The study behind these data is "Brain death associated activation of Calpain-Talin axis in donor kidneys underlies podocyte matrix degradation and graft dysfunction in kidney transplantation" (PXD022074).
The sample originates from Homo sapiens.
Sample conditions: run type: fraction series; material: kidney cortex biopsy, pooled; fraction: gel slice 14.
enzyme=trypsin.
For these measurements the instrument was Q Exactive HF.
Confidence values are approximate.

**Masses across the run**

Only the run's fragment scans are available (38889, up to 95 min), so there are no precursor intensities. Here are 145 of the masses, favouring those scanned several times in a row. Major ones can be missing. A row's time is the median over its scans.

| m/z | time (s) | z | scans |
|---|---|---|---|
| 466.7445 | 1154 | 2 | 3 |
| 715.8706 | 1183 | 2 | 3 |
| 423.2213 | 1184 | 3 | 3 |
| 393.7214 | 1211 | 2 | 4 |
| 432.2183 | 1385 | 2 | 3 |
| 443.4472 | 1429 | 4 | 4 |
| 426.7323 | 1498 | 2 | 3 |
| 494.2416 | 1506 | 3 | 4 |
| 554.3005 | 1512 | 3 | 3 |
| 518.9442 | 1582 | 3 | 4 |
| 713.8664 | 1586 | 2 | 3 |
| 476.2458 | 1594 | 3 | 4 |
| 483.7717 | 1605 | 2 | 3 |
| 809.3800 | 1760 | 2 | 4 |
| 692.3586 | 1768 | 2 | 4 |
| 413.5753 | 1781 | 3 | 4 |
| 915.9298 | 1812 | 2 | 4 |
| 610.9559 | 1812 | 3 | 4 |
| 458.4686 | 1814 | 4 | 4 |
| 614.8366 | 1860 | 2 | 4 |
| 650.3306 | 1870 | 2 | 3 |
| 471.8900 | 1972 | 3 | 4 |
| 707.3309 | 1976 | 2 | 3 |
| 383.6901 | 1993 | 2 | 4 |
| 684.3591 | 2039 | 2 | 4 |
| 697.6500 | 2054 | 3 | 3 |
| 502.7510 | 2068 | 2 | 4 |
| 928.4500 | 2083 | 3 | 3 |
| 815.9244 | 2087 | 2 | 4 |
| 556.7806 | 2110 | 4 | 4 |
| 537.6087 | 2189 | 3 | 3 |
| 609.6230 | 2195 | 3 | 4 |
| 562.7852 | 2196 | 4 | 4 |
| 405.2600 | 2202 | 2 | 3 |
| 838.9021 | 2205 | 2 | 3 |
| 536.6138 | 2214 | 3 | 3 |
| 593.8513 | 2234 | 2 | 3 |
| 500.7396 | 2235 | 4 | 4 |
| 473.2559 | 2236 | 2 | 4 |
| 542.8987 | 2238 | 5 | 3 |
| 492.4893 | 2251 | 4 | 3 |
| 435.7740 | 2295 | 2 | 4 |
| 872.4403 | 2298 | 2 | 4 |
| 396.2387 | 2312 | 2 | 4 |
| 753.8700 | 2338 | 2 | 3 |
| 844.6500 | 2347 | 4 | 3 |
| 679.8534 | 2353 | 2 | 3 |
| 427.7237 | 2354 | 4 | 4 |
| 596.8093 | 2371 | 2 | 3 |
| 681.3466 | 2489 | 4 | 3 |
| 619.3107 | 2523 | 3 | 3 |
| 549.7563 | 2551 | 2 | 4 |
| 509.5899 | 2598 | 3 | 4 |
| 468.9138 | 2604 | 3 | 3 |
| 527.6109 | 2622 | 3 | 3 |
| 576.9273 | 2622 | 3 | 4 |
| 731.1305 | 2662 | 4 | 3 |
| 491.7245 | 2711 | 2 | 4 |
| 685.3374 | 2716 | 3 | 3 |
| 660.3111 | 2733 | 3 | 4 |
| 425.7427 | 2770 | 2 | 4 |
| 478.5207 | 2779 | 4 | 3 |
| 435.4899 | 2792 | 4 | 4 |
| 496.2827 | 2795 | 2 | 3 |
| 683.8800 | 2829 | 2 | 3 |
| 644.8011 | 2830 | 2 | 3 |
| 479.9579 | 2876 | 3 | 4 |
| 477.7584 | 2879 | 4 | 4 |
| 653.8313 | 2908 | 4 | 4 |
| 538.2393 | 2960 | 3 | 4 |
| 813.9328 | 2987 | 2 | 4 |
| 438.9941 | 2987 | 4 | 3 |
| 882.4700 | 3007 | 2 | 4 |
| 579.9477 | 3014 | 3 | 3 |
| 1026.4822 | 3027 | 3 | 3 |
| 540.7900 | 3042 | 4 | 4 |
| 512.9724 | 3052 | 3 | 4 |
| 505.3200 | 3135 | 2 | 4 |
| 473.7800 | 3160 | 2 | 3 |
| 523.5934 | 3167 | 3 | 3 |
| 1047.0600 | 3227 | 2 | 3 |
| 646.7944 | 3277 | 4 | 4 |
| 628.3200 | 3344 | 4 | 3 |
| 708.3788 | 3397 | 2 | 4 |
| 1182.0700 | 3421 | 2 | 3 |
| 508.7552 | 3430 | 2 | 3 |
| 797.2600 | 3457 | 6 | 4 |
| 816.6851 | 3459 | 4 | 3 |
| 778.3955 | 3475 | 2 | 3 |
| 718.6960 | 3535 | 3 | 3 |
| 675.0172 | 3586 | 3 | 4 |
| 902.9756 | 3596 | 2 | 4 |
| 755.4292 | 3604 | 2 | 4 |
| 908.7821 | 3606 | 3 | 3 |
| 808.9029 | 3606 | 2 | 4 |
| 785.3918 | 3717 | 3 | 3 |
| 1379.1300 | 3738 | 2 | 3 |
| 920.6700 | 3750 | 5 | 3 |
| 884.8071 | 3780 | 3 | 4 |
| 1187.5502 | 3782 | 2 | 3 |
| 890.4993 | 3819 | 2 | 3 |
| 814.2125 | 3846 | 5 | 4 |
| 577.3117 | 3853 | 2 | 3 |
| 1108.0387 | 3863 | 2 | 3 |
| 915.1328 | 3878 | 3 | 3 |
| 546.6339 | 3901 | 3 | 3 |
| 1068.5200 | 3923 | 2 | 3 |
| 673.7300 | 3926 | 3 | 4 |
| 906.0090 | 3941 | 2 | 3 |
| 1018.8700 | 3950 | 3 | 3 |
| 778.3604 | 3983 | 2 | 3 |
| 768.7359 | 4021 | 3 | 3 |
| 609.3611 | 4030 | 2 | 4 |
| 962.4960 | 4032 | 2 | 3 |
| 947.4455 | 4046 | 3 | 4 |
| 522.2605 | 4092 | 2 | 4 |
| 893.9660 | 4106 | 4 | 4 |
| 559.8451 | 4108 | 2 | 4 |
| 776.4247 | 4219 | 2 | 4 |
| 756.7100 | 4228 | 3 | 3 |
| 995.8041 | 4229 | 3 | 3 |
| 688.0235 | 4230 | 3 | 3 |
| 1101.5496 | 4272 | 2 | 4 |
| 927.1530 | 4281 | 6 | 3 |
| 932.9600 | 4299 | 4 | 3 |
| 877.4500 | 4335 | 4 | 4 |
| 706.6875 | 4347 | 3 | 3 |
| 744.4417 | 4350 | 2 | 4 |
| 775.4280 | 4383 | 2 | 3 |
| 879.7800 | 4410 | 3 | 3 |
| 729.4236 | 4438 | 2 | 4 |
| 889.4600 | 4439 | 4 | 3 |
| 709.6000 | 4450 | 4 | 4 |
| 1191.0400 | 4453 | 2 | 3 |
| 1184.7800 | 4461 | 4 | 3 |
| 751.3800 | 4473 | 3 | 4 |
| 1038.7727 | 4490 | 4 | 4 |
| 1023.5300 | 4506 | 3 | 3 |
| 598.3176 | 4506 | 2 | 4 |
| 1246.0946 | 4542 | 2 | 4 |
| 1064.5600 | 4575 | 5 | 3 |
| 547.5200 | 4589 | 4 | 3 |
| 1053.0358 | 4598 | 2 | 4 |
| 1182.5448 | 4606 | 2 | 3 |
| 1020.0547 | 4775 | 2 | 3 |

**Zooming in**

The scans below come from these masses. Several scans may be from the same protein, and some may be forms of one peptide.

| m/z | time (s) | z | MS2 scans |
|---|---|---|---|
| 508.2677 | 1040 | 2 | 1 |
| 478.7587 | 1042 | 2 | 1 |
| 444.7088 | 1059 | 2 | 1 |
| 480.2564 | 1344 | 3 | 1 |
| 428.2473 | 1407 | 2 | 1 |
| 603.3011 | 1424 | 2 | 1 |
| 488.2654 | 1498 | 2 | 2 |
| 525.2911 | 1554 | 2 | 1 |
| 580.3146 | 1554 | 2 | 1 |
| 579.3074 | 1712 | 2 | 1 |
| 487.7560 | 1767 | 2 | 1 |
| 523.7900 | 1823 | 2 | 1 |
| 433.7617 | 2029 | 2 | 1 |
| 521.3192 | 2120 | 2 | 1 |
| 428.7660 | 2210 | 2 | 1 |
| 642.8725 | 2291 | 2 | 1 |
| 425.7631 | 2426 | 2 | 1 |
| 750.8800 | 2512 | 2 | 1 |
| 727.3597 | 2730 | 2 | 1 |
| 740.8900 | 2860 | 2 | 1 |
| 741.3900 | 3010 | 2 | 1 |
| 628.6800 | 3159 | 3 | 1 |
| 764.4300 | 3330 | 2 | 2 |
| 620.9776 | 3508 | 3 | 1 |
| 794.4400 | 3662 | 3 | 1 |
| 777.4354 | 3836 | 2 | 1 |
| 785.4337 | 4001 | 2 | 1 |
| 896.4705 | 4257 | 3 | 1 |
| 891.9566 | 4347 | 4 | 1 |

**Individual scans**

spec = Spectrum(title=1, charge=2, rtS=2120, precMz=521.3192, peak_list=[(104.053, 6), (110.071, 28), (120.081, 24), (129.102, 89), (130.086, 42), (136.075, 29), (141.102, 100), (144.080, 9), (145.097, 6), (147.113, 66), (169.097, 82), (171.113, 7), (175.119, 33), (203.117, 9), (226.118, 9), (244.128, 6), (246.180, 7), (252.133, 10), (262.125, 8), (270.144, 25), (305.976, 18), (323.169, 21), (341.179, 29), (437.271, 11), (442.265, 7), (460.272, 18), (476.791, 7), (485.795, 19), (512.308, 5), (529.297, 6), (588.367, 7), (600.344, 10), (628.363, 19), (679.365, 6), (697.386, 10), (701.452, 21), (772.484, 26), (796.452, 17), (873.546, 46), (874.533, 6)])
Best match: [+26.0157]-AATALKDVVK - 0.80; other - 0.20
Protein: Protein disulfide-isomerase A6 (PDIA6, Q15084), if the peptide is right
Peak identities: 129.10 = y1-18 | 130.09 = y1-17 | 141.10 = a2 | 147.11 = y1 | 169.10 = b2 | 244.13 = internal KD | 246.18 = y2 | 252.13 = b3-18 | 270.14 = b3 | 323.17 = b4-18 | 341.18 = b4 | 437.27 = y8^2+ | 442.27 = y4-18 | 460.27 = y4 | 512.31 = precursor-18^2+ | 588.37 = y5 | 679.37 = b7-18 | 697.39 = b7 | 701.45 = y6 | 772.48 = y7 | 796.45 = b8 | 873.55 = y8

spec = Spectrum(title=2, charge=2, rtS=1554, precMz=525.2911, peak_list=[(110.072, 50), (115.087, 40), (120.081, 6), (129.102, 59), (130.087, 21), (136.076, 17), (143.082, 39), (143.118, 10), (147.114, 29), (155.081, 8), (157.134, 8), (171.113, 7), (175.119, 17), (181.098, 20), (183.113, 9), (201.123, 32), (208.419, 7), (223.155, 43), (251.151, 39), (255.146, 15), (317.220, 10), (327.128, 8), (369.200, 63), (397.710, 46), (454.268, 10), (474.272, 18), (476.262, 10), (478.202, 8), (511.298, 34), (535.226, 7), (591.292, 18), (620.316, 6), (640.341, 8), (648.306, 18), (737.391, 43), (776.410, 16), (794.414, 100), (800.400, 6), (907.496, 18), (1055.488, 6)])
Best match: AALGPEGHGIK - 0.99
Protein: Pyruvate kinase PKLR (PKLR, P30613)
Peak identities: 110.07 = imm H | 115.09 = a2 | 129.10 = y1-18 | 130.09 = y1-17 | 143.08 = b2 | 143.12 = internal LG-28 | 147.11 = y1 | 155.08 = internal GP | 171.11 = internal LG | 317.22 = y3 | 369.20 = y7^2+ | 397.71 = y8^2+ | 478.20 = internal PEGHG | 511.30 = y5 | 591.29 = internal PEGHGI | 640.34 = y6 | 737.39 = y7 | 776.41 = y8-18 | 794.41 = y8 | 907.50 = y9

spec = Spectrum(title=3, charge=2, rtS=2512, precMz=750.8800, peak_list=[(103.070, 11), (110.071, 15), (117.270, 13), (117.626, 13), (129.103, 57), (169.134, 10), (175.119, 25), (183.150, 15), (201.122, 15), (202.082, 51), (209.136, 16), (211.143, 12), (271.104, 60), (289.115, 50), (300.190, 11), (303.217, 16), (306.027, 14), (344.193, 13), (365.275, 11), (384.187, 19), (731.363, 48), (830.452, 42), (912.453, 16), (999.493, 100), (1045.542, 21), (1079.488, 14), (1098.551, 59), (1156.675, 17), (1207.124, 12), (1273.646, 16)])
Best match: SNSLVSTFTMEKR isolated at M+1 - 0.99
Protein: Pleckstrin homology domain-containing family A member 1 (PLEKHA1, Q9HB21)
Peak identities: 175.12 = y1 | 201.12 = internal SL | 202.08 = b2 | 271.10 = b3-18 | 289.12 = b3 | 300.19 = internal SLV | 303.22 = y2 | 384.19 = b4-18 | 912.45 = y7 | 999.49 = y8 | 1098.55 = y9

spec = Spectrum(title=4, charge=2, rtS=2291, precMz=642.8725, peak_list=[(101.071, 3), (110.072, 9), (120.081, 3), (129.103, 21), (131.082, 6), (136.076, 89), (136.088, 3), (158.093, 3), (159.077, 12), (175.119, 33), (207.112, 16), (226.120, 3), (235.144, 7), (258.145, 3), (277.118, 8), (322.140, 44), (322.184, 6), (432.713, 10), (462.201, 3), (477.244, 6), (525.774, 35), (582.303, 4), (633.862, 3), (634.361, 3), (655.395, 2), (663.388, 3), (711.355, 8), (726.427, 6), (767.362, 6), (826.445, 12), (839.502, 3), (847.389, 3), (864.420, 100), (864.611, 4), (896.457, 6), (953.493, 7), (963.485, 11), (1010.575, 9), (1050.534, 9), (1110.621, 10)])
Best match: SAVGNLALRVER - 0.90
Protein: Olfactomedin-like protein 1 (OLFML1, Q6UWY5)
Peak identities: 131.08 = a2 | 158.09 = y1-17 | 159.08 = b2 | 175.12 = y1 | 258.15 = b3 | 633.86 = precursor-18^2+ | 634.36 = precursor-17^2+ | 655.40 = y5-17 | 726.43 = b8 | 839.50 = y7-17 | 1010.58 = y9-17 | 1110.62 = b11

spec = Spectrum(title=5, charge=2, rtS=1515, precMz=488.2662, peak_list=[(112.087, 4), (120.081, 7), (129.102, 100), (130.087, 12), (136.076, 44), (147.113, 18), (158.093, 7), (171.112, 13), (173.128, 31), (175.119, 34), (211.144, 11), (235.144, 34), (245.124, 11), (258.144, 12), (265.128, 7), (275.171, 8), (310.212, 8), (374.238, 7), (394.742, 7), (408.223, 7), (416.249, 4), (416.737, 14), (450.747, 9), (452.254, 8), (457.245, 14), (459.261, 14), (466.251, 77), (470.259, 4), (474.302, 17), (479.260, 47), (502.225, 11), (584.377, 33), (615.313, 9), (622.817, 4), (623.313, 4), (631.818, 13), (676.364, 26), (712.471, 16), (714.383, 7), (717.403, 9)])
Best match: [+42.0106]-TRSDIVSR - 0.80; other - 0.20
Protein: Protein disulfide-isomerase A6 (PDIA6, Q15084), if the peptide is right
Peak identities: 112.09 = imm R-17 | 158.09 = y1-17 | 175.12 = y1 | 245.12 = y2-17 | 408.22 = y7-17^2+ | 416.74 = y7^2+ | 474.30 = y4 | 479.26 = precursor-18^2+ | 502.23 = b4 | 615.31 = b5 | 676.36 = y6 | 714.38 = b6

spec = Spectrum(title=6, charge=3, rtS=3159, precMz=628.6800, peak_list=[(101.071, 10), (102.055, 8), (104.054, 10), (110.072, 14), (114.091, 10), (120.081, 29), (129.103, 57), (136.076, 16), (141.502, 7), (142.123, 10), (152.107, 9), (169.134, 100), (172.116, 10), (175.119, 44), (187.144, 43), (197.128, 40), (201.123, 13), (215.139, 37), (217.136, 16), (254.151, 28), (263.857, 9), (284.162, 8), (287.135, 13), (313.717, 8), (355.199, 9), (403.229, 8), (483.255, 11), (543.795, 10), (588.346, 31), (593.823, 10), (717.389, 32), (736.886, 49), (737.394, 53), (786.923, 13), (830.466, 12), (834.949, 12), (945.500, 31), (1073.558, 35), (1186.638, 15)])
Best match: LTPVSAQLQDIEGKIDR isolated at M+1 - 0.99
Protein: Cytochrome P450 20A1 (CYP20A1, Q6UW02)
Peak identities: 101.07 = imm Q | 102.06 = imm E | 175.12 = y1 | 187.14 = a2 | 197.13 = b2-18 | 215.14 = b2 | 284.16 = internal PVS | 287.14 = internal SAQ | 355.20 = internal PVSA | 403.23 = y3 | 483.26 = internal PVSAQ | 588.35 = y5 | 593.82 = y10^2+ | 717.39 = y6 | 736.89 = y13^2+ | 830.47 = y7 | 834.95 = y15^2+ | 945.50 = y8 | 1073.56 = y9 | 1186.64 = y10

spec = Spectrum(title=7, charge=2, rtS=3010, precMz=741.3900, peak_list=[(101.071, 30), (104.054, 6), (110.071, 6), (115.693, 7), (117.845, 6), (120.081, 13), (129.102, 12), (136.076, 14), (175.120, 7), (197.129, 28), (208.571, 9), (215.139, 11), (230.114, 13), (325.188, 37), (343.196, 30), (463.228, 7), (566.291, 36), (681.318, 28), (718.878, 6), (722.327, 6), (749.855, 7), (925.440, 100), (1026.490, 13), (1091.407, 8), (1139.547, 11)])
Best match: ITQLTPFN[+0.9840]GYAGAK - 0.90
Protein: Long-chain fatty acid transport protein 2 (SLC27A2, O14975)
Peak identities: 101.07 = imm Q | 120.08 = imm F | 129.10 = y1-18 | 136.08 = imm Y | 197.13 = b2-18 | 215.14 = b2 | 230.11 = internal TQ | 325.19 = b3-18 | 343.20 = b3 | 463.23 = y9^2+ | 566.29 = y6 | 681.32 = y7 | 925.44 = y9 | 1026.49 = y10

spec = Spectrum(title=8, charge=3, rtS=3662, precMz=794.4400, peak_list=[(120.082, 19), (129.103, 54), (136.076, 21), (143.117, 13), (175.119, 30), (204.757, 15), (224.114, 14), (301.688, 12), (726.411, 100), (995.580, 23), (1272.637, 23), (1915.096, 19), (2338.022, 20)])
Best match: KQLAENLVVIGGTSMLPGFLHR isolated at M+1 - 0.50; KQLAEN[+0.9840]LVVIGGTSMLPGFLHR - 0.05; other - 0.45
Protein: Actin-related protein 10 (ACTR10, Q9NZ32), if the peptide is right
Peak identities (top candidate): 120.08 = imm F | 175.12 = y1 | 726.41 = y6 | 995.58 = b9 | 1272.64 = y12

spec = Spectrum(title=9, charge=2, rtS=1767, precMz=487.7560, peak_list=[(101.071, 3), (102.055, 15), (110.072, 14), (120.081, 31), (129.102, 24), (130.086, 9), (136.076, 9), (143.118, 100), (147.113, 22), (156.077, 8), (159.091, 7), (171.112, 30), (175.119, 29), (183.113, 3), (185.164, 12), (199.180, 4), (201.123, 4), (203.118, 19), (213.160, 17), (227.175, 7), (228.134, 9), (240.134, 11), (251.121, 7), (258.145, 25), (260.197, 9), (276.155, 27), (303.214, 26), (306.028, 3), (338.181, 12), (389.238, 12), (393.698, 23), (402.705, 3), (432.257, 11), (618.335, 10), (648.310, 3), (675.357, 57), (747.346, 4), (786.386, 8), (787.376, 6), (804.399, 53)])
Best match: GLEGWEKR - 0.99
Protein: Adenylosuccinate synthetase isozyme 2 (ADSS2, P30520)
Peak identities: 102.06 = imm E | 143.12 = a2 | 159.09 = imm W | 171.11 = b2 | 175.12 = y1 | 240.13 = internal EK-18 | 258.15 = internal EK | 303.21 = y2 | 338.18 = y5^2+ | 393.70 = y6-18^2+ | 402.71 = y6^2+ | 432.26 = y3 | 618.34 = y4 | 675.36 = y5 | 786.39 = y6-18 | 787.38 = y6-17 | 804.40 = y6

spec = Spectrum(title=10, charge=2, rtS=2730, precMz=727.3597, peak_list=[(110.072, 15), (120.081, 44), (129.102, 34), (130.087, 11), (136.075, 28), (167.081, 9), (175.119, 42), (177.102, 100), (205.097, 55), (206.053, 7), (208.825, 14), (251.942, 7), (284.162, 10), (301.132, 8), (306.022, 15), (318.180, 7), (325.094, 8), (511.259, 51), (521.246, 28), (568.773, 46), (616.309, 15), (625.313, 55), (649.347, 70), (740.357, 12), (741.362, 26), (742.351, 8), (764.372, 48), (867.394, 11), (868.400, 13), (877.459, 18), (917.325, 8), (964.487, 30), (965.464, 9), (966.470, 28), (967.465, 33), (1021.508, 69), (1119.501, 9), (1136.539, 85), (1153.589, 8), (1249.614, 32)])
Best match: GFLDGSLDKNMTR - 0.99
Protein: Cytochrome P450 20A1 (CYP20A1, Q6UW02)
Peak identities: 120.08 = imm F | 175.12 = y1 | 177.10 = a2 | 205.10 = b2 | 318.18 = b3 | 511.26 = y9^2+ | 521.25 = y4 | 568.77 = y10^2+ | 616.31 = y11-18^2+ | 625.31 = y11^2+ | 649.35 = y5 | 764.37 = y6 | 877.46 = y7 | 964.49 = y8 | 1021.51 = y9 | 1119.50 = y10-17 | 1136.54 = y10 | 1249.61 = y11

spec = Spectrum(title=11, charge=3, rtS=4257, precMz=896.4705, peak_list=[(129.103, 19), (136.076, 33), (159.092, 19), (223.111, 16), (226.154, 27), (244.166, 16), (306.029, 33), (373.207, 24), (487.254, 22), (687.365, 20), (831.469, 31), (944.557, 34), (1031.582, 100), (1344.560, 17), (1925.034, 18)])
Best match: [+42.0106]-RYTIAALLSPYSYSTTAVVTNPKE - 0.30; other - 0.70
Protein: Transthyretin (TTR, P02766), if the peptide is right
Peak identities: 136.08 = imm Y | 223.11 = b3-18^2+ | 226.15 = internal PK | 373.21 = y3 | 487.25 = y4 | 687.37 = y6 | 831.47 = b7 | 944.56 = b8 | 1031.58 = b9

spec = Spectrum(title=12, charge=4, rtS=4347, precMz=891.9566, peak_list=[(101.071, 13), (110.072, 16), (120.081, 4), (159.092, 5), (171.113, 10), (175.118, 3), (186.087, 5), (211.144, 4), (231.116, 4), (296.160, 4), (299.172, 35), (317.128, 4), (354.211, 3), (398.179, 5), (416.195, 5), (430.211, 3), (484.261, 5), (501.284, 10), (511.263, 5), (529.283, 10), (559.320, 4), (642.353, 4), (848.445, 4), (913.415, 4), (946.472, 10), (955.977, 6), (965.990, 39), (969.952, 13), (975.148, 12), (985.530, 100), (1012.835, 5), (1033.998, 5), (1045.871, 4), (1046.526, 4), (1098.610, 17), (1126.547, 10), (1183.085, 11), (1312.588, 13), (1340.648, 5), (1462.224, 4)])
Best match: LGQMVLSGVDTVLGKSEEWADNHLPLTDAELAR - 0.90
Protein: Perilipin-3 (PLIN3, O60664)
Peak identities: 101.07 = imm Q | 110.07 = imm H | 159.09 = imm W | 171.11 = b2 | 175.12 = y1 | 186.09 = internal GQ | 211.14 = internal LP | 231.12 = internal MV | 299.17 = b3 | 317.13 = internal GQM | 416.20 = internal GQMV | 430.21 = b4 | 484.26 = y9-18^2+ | 501.28 = a5 | 511.26 = b5-18 | 529.28 = b5 | 559.32 = y5 | 642.35 = b6 | 975.15 = y27^3+ | 985.53 = y9 | 1012.84 = y28^3+ | 1034.00 = y18^2+ | 1045.87 = y29^3+ | 1098.61 = y10 | 1126.55 = y20^2+ | 1183.09 = y21^2+ | 1340.65 = y24^2+ | 1462.22 = y27^2+

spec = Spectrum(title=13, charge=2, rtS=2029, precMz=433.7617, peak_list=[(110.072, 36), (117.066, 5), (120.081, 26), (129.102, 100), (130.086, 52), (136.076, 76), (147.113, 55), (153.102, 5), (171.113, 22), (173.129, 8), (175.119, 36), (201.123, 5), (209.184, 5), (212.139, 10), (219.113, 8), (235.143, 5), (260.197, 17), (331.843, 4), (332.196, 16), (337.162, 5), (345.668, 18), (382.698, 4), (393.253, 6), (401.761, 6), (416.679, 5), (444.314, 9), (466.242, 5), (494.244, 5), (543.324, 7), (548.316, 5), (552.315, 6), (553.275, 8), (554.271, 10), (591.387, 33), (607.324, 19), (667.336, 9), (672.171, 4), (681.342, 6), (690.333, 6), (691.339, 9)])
Best match: M[+15.9949]KFALLK - 0.99
Protein: Protein disulfide-isomerase A6 (PDIA6, Q15084)
Peak identities: 120.08 = imm F | 129.10 = y1-18 | 130.09 = y1-17 | 147.11 = y1 | 212.14 = b2-64 | 260.20 = y2 | 332.20 = internal FAL | 401.76 = precursor-64^2+ | 444.31 = y4 | 494.24 = b4 | 591.39 = y5 | 607.32 = b5

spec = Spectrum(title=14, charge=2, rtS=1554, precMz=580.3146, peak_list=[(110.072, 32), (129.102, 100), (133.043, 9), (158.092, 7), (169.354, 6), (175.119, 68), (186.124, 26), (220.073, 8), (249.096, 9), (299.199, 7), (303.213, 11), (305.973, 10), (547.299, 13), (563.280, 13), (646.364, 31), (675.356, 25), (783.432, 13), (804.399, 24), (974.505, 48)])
Relative to scan 9, the neutral mass is about 185.12 Da heavier. Shared peaks include that scan's y1, y2, y5 and y6.
Best match: GKGLEGWEKR - 0.99
Protein: Adenylosuccinate synthetase isozyme 2 (ADSS2, P30520)
Peak identities: 158.09 = y1-17 | 175.12 = y1 | 186.12 = b2 | 303.21 = y2 | 675.36 = y5 | 804.40 = y6 | 974.51 = y8

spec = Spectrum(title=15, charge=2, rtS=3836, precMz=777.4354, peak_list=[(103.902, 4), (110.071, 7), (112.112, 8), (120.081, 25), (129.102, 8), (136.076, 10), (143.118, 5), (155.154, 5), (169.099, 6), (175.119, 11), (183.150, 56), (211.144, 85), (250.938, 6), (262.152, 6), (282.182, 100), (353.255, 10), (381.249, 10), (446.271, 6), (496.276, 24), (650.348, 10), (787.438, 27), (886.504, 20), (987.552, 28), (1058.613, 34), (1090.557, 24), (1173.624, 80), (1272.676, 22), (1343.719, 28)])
Best match: [+26.0157]-LAAVDATVNQVLASR - 0.85; other - 0.15
Protein: Protein disulfide-isomerase A6 (PDIA6, Q15084)
Peak identities: 112.11 = a1 | 175.12 = y1 | 183.15 = a2 | 211.14 = b2 | 262.15 = y2 | 282.18 = b3 | 353.26 = a4 | 381.25 = b4 | 446.27 = y4 | 496.28 = b5 | 650.35 = b7-18 | 787.44 = y7 | 886.50 = y8 | 987.55 = y9 | 1058.61 = y10 | 1173.62 = y11 | 1272.68 = y12 | 1343.72 = y13

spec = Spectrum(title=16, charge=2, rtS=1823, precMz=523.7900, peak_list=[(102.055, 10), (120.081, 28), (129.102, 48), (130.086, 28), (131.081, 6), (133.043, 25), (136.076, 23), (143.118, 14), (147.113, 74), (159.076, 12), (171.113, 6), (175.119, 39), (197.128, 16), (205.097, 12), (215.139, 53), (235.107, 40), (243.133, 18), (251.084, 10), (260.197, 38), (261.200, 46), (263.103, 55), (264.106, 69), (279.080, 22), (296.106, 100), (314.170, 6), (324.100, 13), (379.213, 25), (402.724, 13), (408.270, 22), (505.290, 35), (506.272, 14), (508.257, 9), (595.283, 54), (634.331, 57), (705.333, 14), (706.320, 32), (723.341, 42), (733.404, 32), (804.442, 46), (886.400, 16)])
Best match: ELAVEAMKR - 0.90
Protein: Filamin-binding LIM protein 1 (FBLIM1, Q8WUP2)
Peak identities: 102.06 = a1 | 175.12 = y1 | 215.14 = a2 | 243.13 = b2 | 314.17 = b3 | 402.72 = y7^2+ | 505.29 = y4 | 634.33 = y5 | 733.40 = y6 | 804.44 = y7

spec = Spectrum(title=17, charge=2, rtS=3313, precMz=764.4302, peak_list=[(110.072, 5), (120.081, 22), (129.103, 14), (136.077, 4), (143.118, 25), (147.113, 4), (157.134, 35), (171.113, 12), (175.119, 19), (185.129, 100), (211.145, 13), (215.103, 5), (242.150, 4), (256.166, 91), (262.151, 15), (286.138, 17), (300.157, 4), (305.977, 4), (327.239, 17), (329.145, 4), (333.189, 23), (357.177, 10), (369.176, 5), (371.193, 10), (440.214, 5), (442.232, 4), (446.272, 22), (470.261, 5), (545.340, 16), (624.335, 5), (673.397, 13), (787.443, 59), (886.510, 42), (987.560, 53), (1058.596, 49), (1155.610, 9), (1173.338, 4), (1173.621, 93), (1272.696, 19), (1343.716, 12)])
Relative to scan 15, the neutral mass is about 26.01 Da lighter. Recurring here: scan 15's y4, y7, y8, y9, y10, y11, y12 and y13. Moved by the same mass: scan 15's b2 to 185.13, b3 to 256.17, b5 to 470.26.
Best match: LAAVDATVNQVLASR - 0.99
Protein: Protein disulfide-isomerase A6 (PDIA6, Q15084)
Peak identities: 143.12 = internal AV-28 | 157.13 = a2 | 171.11 = internal AV | 175.12 = y1 | 185.13 = b2 | 215.10 = internal VD | 242.15 = internal AAV | 256.17 = b3 | 262.15 = y2 | 286.14 = internal AVD | 333.19 = y3 | 357.18 = internal AAVD | 446.27 = y4 | 470.26 = b5 | 545.34 = y5 | 624.34 = b7-18 | 673.40 = y6 | 787.44 = y7 | 886.51 = y8 | 987.56 = y9 | 1058.60 = y10 | 1155.61 = y11-18 | 1173.62 = y11 | 1272.70 = y12 | 1343.72 = y13

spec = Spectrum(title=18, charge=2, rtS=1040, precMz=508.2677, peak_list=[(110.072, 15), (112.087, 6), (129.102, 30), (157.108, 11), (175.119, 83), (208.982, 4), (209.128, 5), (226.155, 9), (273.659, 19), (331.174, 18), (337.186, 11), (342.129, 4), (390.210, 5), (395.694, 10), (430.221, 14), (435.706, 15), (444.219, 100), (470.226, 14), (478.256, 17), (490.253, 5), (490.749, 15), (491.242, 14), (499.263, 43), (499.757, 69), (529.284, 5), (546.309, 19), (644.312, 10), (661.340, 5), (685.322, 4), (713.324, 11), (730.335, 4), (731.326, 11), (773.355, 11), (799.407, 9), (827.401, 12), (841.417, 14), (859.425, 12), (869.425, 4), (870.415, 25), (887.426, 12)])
Best match: KPEDTNRR - 0.99
Protein: Scaffold protein ILK (ILK, Q13418)
Peak identities: 112.09 = imm R-17 | 157.11 = y1-18 | 175.12 = y1 | 209.13 = b2-17 | 226.16 = b2 | 273.66 = y4^2+ | 331.17 = y5^2+ | 337.19 = b3-18 | 342.13 = internal PED | 395.69 = y6^2+ | 435.71 = y7-17^2+ | 444.22 = y7^2+ | 470.23 = b4 | 499.26 = precursor-18^2+ | 499.76 = precursor-17^2+ | 529.28 = y4-17 | 546.31 = y4 | 644.31 = y5-17 | 661.34 = y5 | 685.32 = b6 | 713.32 = internal PEDTNR | 773.36 = y6-17 | 841.42 = b7 | 869.43 = y7-18 | 870.42 = y7-17 | 887.43 = y7

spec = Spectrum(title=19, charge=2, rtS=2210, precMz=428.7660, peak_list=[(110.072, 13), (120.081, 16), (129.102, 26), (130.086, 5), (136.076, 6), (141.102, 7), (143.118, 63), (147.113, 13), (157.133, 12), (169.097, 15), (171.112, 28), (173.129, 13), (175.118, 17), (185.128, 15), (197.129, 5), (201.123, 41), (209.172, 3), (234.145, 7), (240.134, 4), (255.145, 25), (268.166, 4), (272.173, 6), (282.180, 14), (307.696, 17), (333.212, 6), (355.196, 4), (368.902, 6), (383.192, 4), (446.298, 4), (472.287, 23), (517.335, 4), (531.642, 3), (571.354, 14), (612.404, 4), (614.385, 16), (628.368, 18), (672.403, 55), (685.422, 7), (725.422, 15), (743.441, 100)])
Best match: KNPLAVSK - 0.85; other - 0.15
Protein: 2-Hydroxyacid oxidase 1 (HAO1, Q9UJM8)
Peak identities: 129.10 = y1-18 | 130.09 = y1-17 | 147.11 = y1 | 234.15 = y2 | 307.70 = y6^2+ | 333.21 = y3 | 517.34 = y5 | 614.39 = y6

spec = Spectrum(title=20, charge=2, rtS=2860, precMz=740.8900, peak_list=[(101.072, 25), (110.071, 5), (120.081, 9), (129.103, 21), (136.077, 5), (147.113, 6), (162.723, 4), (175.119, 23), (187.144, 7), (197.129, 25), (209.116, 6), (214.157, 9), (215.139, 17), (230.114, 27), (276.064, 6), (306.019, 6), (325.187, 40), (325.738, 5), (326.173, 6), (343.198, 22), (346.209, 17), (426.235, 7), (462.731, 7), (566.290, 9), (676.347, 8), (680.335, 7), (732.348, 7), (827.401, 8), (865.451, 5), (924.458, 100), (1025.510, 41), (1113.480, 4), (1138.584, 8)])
Compared with scan 7, this peptide measures about 1.00 Da lighter. The peaks in common include scan 7's b2, b3 and y6. Moved by the same mass, divided by the ion's charge: that scan's y9 to 924.46, y9^2+ to 462.73, y10 to 1025.51.
Best match: ITQLTPFNGYAGAK - 0.90
Protein: Long-chain fatty acid transport protein 2 (SLC27A2, O14975)
Peak identities: 101.07 = imm Q | 120.08 = imm F | 129.10 = y1-18 | 136.08 = imm Y | 147.11 = y1 | 187.14 = a2 | 197.13 = b2-18 | 215.14 = b2 | 230.11 = internal TQ | 325.19 = b3-18 | 326.17 = b3-17 | 343.20 = b3 | 346.21 = y4 | 462.73 = y9^2+ | 566.29 = y6 | 680.34 = y7 | 827.40 = y8 | 924.46 = y9 | 1025.51 = y10 | 1138.58 = y11

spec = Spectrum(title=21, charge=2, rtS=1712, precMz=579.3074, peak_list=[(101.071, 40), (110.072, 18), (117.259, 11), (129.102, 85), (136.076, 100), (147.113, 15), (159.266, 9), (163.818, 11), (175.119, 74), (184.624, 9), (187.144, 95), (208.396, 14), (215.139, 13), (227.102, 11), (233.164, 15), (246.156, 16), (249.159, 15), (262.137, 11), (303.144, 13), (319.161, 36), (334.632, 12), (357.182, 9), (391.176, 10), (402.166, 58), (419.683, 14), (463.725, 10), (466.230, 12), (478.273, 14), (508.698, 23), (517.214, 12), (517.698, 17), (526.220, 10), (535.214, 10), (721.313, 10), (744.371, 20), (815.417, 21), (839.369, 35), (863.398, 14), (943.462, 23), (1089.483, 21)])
Best match: TIQAHEGFVR - 0.85; other - 0.15
Protein: DDB1- and CUL4-associated factor 13 (DCAF13, Q9NV06)
Peak identities: 101.07 = imm Q | 110.07 = imm H | 175.12 = y1 | 187.14 = a2 | 215.14 = b2 | 463.73 = y8-17^2+ | 478.27 = y4 | 744.37 = y6 | 815.42 = y7 | 943.46 = y8

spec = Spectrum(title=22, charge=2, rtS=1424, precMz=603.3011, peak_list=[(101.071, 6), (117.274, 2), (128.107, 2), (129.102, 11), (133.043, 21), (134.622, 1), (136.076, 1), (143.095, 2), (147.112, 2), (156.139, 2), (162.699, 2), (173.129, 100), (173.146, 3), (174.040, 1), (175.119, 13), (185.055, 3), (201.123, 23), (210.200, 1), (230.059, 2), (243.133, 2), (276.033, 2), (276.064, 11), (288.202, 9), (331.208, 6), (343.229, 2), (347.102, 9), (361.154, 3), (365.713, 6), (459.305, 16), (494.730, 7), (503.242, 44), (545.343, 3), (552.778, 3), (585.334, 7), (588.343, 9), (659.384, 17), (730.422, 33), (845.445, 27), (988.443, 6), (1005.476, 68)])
Best match: TVC[+57.0215]DAAEKGVR - 0.99
Protein: Perilipin-3 (PLIN3, O60664)
Peak identities: 133.04 = imm C(cam) | 173.13 = a2 | 175.12 = y1 | 201.12 = b2 | 276.06 = internal C[+57.0215]D | 331.21 = y3 | 347.10 = internal C[+57.0215]DA | 361.15 = b3 | 365.71 = y7^2+ | 459.31 = y4 | 494.73 = y9-17^2+ | 503.24 = y9^2+ | 552.78 = y10^2+ | 588.34 = y5 | 659.38 = y6 | 730.42 = y7 | 845.45 = y8 | 988.44 = y9-17 | 1005.48 = y9

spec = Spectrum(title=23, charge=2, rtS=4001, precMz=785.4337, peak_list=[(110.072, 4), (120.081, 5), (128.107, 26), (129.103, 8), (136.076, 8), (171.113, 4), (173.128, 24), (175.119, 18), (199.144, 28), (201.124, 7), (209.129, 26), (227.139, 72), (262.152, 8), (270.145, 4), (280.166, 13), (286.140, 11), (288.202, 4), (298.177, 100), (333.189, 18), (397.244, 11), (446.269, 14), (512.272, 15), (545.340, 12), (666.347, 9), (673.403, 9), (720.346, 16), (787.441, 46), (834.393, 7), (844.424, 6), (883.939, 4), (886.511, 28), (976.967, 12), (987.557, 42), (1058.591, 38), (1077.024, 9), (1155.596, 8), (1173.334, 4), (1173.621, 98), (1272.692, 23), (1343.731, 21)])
Compared with scan 17, the neutral mass is about 42.01 Da heavier. Recurring here: that scan's y6, y7, y8, y9, y10, y11, y12 and y13. Moved by the same mass: that scan's b2 to 227.14, b3 to 298.18, b5 to 512.27.
Best match: [+42.0106]-LAAVDATVNQVLASR - 0.80; other - 0.20
Protein: Protein disulfide-isomerase A6 (PDIA6, Q15084), if the peptide is right
Peak identities: 128.11 = a1 | 171.11 = internal AV | 173.13 = internal TV-28 | 175.12 = y1 | 199.14 = a2 | 201.12 = internal TV | 209.13 = b2-18 | 227.14 = b2 | 262.15 = y2 | 280.17 = b3-18 | 286.14 = internal AVD | 298.18 = b3 | 333.19 = y3 | 397.24 = b4 | 446.27 = y4 | 512.27 = b5 | 545.34 = y5 | 666.35 = b7-18 | 673.40 = y6 | 787.44 = y7 | 886.51 = y8 | 987.56 = y9 | 1058.59 = y10 | 1173.62 = y11 | 1272.69 = y12 | 1343.73 = y13

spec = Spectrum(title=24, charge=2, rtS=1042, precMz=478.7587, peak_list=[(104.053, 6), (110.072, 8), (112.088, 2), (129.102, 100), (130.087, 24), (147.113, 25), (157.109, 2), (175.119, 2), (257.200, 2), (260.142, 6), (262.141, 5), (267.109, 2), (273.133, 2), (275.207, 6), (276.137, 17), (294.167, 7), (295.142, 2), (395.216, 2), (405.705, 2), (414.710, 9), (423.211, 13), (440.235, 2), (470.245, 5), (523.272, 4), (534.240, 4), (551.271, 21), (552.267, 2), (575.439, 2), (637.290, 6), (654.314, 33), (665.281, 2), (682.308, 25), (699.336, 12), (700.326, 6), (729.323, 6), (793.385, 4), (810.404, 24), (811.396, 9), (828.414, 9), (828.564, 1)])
Best match: RHEQMKK - 0.99
Protein: Septin-7 (SEPTIN7, Q16181)
Peak identities: 104.05 = imm M | 110.07 = imm H | 112.09 = imm R-17 | 129.10 = y1-18 | 130.09 = y1-17 | 147.11 = y1 | 260.14 = internal MK | 267.11 = internal HE | 275.21 = y2 | 276.14 = b4^2+ | 294.17 = b2 | 395.22 = a3 | 405.71 = b6^2+ | 423.21 = b3 | 470.25 = precursor-17^2+ | 523.27 = a4 | 534.24 = b4-17 | 551.27 = b4 | 654.31 = a5 | 665.28 = b5-17 | 682.31 = b5 | 810.40 = b6

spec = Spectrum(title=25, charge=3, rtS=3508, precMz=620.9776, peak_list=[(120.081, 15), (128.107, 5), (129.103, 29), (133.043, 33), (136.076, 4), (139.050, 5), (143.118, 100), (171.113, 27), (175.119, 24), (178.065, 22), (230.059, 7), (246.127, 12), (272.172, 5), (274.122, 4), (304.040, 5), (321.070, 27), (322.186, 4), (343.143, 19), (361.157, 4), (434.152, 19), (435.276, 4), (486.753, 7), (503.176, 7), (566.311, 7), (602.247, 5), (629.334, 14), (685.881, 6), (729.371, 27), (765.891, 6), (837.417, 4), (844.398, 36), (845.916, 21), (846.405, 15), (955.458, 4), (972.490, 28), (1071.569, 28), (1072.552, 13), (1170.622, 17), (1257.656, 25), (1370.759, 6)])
Best match: AVC[+57.0215]C[+57.0215]LSVVKDYMLFR - 0.99
Protein: THUMP domain-containing protein 1 (THUMPD1, Q9NXG2)
Peak identities: 120.08 = imm F | 133.04 = imm C(cam) | 136.08 = imm Y | 143.12 = a2 | 171.11 = b2 | 175.12 = y1 | 246.13 = internal C[+57.0215]L-28 | 274.12 = internal C[+57.0215]L | 321.07 = internal C[+57.0215]C[+57.0215] | 322.19 = y2 | 434.15 = internal C[+57.0215]C[+57.0215]L | 435.28 = y3 | 486.75 = y7^2+ | 566.31 = y4 | 629.33 = y10^2+ | 685.88 = y11^2+ | 729.37 = y5 | 765.89 = y12^2+ | 844.40 = y6 | 845.92 = y13^2+ | 955.46 = y7-17 | 972.49 = y7 | 1071.57 = y8 | 1170.62 = y9 | 1257.66 = y10 | 1370.76 = y11

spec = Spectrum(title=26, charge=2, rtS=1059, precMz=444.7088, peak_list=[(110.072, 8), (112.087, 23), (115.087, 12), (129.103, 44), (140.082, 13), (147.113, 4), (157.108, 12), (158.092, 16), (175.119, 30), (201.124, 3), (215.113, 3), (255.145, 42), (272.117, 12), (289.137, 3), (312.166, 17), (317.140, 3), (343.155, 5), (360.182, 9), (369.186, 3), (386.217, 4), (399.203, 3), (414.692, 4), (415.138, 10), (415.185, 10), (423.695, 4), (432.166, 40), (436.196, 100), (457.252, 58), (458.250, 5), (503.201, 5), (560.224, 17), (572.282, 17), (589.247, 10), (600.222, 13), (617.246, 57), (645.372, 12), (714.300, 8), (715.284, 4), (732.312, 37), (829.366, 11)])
Best match: RC[+57.0215]DAGGPR - 0.99
Protein: THUMP domain-containing protein 1 (THUMPD1, Q9NXG2)
Peak identities: 112.09 = imm R-17 | 157.11 = y1-18 | 158.09 = y1-17 | 175.12 = y1 | 255.15 = y2-17 | 312.17 = y3-17 | 317.14 = b2 | 369.19 = y4-17 | 386.22 = y4 | 415.14 = b3-17 | 432.17 = b3 | 436.20 = precursor-17^2+ | 457.25 = y5 | 503.20 = b4 | 560.22 = b5 | 572.28 = y6 | 600.22 = b6-17 | 617.25 = b6 | 714.30 = b7 | 715.28 = y7-17 | 732.31 = y7

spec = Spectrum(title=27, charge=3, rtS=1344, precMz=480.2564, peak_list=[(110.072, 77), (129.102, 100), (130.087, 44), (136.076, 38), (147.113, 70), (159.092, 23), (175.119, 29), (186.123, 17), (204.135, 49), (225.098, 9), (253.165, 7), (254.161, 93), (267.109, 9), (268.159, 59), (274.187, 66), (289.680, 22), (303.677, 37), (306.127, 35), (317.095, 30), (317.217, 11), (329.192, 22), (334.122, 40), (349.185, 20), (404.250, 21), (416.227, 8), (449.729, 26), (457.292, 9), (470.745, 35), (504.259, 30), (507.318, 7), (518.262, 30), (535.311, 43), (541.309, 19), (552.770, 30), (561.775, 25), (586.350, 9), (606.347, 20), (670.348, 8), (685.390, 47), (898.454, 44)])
Best match: LRQHAYEHSLGK - 0.99
Protein: Perilipin-3 (PLIN3, O60664)
Peak identities: 110.07 = imm H | 129.10 = y1-18 | 130.09 = y1-17 | 136.08 = imm Y | 147.11 = y1 | 186.12 = y2-18 | 204.14 = y2 | 225.10 = internal HS | 253.17 = b2-17 | 267.11 = internal EH | 268.16 = b4^2+ | 303.68 = b5^2+ | 317.22 = y3 | 404.25 = y4 | 449.73 = b7^2+ | 507.32 = a4 | 518.26 = b8^2+ | 535.31 = b4 | 541.31 = y5 | 552.77 = b9-18^2+ | 561.78 = b9^2+ | 606.35 = b5 | 670.35 = y6 | 898.45 = b7

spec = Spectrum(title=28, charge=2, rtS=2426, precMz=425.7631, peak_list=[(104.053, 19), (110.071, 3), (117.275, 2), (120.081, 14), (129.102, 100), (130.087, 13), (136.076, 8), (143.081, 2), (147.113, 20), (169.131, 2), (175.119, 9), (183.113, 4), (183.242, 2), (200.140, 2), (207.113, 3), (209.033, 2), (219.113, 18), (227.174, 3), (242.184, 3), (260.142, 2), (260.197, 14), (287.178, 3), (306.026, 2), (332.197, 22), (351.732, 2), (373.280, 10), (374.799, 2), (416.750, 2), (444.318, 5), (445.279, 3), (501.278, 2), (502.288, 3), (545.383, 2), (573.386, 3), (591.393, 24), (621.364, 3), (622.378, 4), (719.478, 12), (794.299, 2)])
Compared with scan 13, the neutral mass is about 16.00 Da lighter. The peaks in common include that scan's y1, y2 and y4.
Best match: MKFALLK - 0.99
Protein: Protein disulfide-isomerase A6 (PDIA6, Q15084)
Peak identities: 104.05 = imm M | 120.08 = imm F | 129.10 = y1-18 | 130.09 = y1-17 | 147.11 = y1 | 242.18 = y2-18 | 260.14 = b2 | 260.20 = y2 | 332.20 = internal FAL | 351.73 = y6-17^2+ | 373.28 = y3 | 444.32 = y4 | 445.28 = internal FALL | 719.48 = y6

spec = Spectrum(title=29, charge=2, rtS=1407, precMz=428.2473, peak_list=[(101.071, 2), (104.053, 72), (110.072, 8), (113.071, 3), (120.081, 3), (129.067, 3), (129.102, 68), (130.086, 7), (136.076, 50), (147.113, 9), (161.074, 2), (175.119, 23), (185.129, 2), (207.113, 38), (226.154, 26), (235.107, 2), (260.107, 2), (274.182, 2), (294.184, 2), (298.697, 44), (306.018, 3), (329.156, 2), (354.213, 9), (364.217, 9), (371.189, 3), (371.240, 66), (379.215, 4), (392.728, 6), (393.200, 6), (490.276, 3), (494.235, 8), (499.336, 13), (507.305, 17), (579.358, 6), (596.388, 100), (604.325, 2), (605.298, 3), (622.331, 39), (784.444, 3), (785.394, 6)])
Best match: AGMPKPVR - 0.99
Protein: Actin-related protein 10 (ACTR10, Q9NZ32)
Peak identities: 101.07 = a2 | 104.05 = imm M | 129.07 = b2 | 175.12 = y1 | 226.15 = internal PK | 260.11 = b3 | 298.70 = y5^2+ | 354.21 = y3-17 | 364.22 = y6^2+ | 371.24 = y3 | 392.73 = y7^2+ | 499.34 = y4 | 579.36 = y5-17 | 596.39 = y5 | 784.44 = y7

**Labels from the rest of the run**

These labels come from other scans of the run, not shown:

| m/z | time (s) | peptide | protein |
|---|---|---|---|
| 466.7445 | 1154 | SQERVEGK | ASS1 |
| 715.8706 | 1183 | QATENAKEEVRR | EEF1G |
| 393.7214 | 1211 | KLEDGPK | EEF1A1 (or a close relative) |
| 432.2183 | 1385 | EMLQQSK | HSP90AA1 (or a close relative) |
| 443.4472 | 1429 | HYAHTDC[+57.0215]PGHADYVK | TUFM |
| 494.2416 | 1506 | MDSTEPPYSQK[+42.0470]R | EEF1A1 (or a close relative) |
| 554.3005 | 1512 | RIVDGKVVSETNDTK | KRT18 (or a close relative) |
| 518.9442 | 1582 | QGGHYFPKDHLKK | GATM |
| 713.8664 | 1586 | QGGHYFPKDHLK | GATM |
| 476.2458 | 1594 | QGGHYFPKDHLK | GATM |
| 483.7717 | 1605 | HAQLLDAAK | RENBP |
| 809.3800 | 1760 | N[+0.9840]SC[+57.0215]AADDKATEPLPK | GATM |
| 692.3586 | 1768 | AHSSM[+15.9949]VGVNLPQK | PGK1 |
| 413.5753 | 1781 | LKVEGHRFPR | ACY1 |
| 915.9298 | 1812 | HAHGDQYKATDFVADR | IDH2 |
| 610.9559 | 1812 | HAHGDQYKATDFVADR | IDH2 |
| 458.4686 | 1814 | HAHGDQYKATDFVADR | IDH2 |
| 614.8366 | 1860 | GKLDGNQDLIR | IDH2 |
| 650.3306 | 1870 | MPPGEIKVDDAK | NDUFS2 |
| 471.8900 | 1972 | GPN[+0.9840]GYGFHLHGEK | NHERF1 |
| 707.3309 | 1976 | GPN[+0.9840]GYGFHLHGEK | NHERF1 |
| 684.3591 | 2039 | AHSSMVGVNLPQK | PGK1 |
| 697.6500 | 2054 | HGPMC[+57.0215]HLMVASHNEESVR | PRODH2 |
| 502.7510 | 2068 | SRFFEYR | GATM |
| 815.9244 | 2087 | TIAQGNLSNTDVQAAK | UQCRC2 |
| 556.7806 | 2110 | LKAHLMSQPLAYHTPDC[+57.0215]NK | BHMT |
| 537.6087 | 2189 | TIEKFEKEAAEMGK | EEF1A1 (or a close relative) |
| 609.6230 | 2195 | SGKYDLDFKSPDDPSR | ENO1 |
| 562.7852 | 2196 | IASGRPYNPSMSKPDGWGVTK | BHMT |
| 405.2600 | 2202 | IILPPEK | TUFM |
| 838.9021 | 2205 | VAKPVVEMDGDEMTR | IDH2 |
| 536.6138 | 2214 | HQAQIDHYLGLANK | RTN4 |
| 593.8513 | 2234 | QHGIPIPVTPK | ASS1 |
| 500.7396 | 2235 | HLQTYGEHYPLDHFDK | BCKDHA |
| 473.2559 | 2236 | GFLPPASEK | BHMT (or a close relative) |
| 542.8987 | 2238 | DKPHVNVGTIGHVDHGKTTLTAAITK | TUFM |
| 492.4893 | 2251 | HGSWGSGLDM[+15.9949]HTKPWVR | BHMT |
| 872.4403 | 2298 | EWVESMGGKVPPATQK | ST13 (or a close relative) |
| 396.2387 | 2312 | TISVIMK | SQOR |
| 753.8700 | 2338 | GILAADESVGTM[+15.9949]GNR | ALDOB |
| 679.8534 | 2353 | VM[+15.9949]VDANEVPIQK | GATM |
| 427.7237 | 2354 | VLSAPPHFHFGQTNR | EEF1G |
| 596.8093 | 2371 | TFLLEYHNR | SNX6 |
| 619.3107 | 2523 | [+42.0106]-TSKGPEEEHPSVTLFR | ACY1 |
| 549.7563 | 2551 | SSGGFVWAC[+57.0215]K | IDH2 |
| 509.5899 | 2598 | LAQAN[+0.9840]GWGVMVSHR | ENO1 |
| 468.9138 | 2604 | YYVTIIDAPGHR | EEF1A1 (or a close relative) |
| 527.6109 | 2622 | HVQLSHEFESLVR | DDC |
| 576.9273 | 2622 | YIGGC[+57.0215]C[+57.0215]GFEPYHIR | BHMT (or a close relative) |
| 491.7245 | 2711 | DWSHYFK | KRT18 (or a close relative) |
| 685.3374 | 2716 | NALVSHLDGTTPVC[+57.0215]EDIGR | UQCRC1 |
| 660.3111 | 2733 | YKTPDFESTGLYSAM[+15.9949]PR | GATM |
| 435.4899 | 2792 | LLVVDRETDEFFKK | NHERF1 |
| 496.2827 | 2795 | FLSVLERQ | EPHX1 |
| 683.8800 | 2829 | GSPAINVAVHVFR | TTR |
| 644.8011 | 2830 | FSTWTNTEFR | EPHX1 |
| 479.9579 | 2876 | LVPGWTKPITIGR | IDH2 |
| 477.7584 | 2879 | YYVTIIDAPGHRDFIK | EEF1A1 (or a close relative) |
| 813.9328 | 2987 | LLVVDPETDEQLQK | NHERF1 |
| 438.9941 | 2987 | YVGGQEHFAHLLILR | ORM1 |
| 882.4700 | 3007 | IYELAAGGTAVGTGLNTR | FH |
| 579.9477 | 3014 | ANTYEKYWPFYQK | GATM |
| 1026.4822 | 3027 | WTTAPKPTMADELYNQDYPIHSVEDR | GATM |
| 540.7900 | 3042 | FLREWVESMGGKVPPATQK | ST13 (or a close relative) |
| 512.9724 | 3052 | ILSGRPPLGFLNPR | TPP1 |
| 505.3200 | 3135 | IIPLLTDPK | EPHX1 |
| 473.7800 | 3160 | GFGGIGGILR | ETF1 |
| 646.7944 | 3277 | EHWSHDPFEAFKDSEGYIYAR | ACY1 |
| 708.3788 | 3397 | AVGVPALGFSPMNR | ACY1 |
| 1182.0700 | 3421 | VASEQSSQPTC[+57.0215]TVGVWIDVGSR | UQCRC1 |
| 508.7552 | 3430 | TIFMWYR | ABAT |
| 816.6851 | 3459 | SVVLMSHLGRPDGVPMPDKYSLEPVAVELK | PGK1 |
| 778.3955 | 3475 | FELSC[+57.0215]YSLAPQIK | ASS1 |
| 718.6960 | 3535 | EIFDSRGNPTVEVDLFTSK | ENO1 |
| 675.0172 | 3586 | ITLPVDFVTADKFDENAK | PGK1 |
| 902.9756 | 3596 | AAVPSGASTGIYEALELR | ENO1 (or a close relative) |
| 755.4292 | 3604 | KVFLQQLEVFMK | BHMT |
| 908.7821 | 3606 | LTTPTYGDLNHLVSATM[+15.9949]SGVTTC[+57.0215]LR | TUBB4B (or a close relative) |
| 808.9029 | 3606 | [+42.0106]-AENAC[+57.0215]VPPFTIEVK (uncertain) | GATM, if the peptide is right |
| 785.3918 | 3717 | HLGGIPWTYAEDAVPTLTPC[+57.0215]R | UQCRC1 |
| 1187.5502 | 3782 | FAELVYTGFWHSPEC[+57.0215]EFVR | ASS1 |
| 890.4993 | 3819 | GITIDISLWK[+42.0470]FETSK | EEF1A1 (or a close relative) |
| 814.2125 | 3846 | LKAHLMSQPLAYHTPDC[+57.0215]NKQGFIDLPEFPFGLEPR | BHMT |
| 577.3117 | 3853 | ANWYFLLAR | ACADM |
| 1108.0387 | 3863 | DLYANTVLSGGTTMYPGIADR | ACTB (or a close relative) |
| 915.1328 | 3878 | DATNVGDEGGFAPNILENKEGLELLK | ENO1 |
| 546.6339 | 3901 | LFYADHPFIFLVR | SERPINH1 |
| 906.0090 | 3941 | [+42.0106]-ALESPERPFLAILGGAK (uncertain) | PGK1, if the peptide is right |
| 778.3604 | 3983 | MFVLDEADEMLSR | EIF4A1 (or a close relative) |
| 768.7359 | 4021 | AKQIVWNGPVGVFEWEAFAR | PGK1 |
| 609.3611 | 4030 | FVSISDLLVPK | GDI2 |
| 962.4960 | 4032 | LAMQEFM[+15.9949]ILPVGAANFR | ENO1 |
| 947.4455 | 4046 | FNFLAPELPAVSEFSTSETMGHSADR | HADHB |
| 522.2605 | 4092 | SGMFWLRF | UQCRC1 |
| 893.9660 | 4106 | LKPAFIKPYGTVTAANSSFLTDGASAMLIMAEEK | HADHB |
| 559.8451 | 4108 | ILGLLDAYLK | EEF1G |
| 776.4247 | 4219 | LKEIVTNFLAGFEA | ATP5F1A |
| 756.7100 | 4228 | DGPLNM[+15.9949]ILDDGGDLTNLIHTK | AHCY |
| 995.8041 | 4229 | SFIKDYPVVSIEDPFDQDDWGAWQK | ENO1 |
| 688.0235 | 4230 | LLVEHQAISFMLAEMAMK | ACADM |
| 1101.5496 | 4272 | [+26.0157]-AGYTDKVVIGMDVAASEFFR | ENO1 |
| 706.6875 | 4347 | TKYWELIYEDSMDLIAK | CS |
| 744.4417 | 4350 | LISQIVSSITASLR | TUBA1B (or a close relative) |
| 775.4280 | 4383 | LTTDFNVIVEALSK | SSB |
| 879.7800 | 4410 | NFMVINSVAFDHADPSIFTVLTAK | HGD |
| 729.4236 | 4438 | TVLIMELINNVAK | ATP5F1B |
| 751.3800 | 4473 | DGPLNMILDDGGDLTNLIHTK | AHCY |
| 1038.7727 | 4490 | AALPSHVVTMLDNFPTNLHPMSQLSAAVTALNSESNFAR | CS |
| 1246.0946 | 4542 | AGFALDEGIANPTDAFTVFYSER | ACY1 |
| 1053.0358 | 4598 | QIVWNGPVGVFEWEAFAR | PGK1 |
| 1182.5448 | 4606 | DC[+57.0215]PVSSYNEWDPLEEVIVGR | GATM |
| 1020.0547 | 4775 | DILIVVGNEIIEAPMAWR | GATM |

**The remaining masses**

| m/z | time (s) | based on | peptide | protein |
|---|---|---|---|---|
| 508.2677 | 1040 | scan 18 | KPEDTNRR | ILK |
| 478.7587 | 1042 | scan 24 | RHEQMKK | SEPTIN7 |
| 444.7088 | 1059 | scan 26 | RC[+57.0215]DAGGPR | THUMPD1 |
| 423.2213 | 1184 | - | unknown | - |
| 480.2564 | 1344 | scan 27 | LRQHAYEHSLGK | PLIN3 |
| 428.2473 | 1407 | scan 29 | AGMPKPVR | ACTR10 |
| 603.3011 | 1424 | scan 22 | TVC[+57.0215]DAAEKGVR | PLIN3 |
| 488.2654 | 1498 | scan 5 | [+42.0106]-TRSDIVSR (uncertain) | PDIA6, if the peptide is right |
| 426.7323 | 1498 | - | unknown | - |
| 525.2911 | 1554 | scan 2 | AALGPEGHGIK | PKLR |
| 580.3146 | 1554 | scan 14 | GKGLEGWEKR | ADSS2 |
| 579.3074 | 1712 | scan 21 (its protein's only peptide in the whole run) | TIQAHEGFVR | DCAF13 (rests on one peptide) |
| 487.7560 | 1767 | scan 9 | GLEGWEKR | ADSS2 |
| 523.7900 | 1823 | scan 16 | ELAVEAMKR | FBLIM1 |
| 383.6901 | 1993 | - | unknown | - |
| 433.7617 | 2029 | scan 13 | M[+15.9949]KFALLK | PDIA6 |
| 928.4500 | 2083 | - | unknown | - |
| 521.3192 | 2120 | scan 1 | [+26.0157]-AATALKDVVK (uncertain) | PDIA6, if the peptide is right |
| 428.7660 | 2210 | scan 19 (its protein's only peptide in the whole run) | KNPLAVSK | HAO1 (rests on one peptide) |
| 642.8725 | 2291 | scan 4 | SAVGNLALRVER | OLFML1 |
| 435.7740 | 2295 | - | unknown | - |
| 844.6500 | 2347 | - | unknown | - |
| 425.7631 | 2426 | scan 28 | MKFALLK | PDIA6 |
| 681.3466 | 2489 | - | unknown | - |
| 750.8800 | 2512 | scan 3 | SNSLVSTFTMEKR isolated at M+1 | PLEKHA1 |
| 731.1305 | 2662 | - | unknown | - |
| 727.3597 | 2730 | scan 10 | GFLDGSLDKNMTR | CYP20A1 |
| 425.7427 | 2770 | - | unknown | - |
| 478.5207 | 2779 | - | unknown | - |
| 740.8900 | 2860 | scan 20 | ITQLTPFNGYAGAK | SLC27A2 |
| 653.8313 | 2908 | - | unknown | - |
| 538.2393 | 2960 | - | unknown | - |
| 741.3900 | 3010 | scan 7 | ITQLTPFN[+0.9840]GYAGAK | SLC27A2 |
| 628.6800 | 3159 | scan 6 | LTPVSAQLQDIEGKIDR isolated at M+1 | CYP20A1 |
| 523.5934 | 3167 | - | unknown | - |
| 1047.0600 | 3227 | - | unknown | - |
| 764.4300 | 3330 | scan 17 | LAAVDATVNQVLASR | PDIA6 |
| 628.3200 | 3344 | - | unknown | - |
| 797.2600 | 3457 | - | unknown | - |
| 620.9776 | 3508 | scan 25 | AVC[+57.0215]C[+57.0215]LSVVKDYMLFR | THUMPD1 |
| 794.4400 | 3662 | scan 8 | KQLAENLVVIGGTSMLPGFLHR isolated at M+1 (uncertain) | ACTR10, if the peptide is right |
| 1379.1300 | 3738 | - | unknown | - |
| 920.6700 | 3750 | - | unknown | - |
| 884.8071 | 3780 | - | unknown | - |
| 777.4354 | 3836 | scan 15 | [+26.0157]-LAAVDATVNQVLASR | PDIA6 |
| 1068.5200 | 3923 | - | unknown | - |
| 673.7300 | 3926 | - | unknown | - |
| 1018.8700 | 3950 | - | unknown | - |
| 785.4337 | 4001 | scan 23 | [+42.0106]-LAAVDATVNQVLASR (uncertain) | PDIA6, if the peptide is right |
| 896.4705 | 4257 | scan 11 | [+42.0106]-RYTIAALLSPYSYSTTAVVTNPKE (only a guess) | TTR, if the peptide is right |
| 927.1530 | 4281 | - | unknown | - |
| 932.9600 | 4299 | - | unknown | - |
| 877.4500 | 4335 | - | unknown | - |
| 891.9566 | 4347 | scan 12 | LGQMVLSGVDTVLGKSEEWADNHLPLTDAELAR | PLIN3 |
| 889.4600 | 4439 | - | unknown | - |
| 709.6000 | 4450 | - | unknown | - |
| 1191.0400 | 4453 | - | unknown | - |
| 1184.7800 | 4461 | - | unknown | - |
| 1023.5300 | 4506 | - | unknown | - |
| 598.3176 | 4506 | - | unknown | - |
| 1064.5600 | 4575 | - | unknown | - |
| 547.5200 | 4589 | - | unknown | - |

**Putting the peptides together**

- Scans 6 and 10: 2 peptides of Cytochrome P450 20A1 (CYP20A1, Q6UW02). These scans cover residues 208-220 and 339-355 of its 462 residues.
- Scans 9 and 14: 2 peptides of Adenylosuccinate synthetase isozyme 2 (ADSS2, P30520). These scans cover residues 117-126 of its 456 residues.
- Scans 12, 22 and 27: 3 peptides of Perilipin-3 (PLIN3, O60664). These scans cover residues 58-68, 181-213 and 246-257 of its 434 residues.
- Scans 13, 15, 17 and 28: 2 peptides of Protein disulfide-isomerase A6 (PDIA6, Q15084). These scans cover residues 217-231 and 367-373 of its 440 residues. Scans 1, 5 and 23 may belong here too.
- Scans 25 and 26: 2 peptides of THUMP domain-containing protein 1 (THUMPD1, Q9NXG2). These scans cover residues 30-37 and 246-260 of its 353 residues.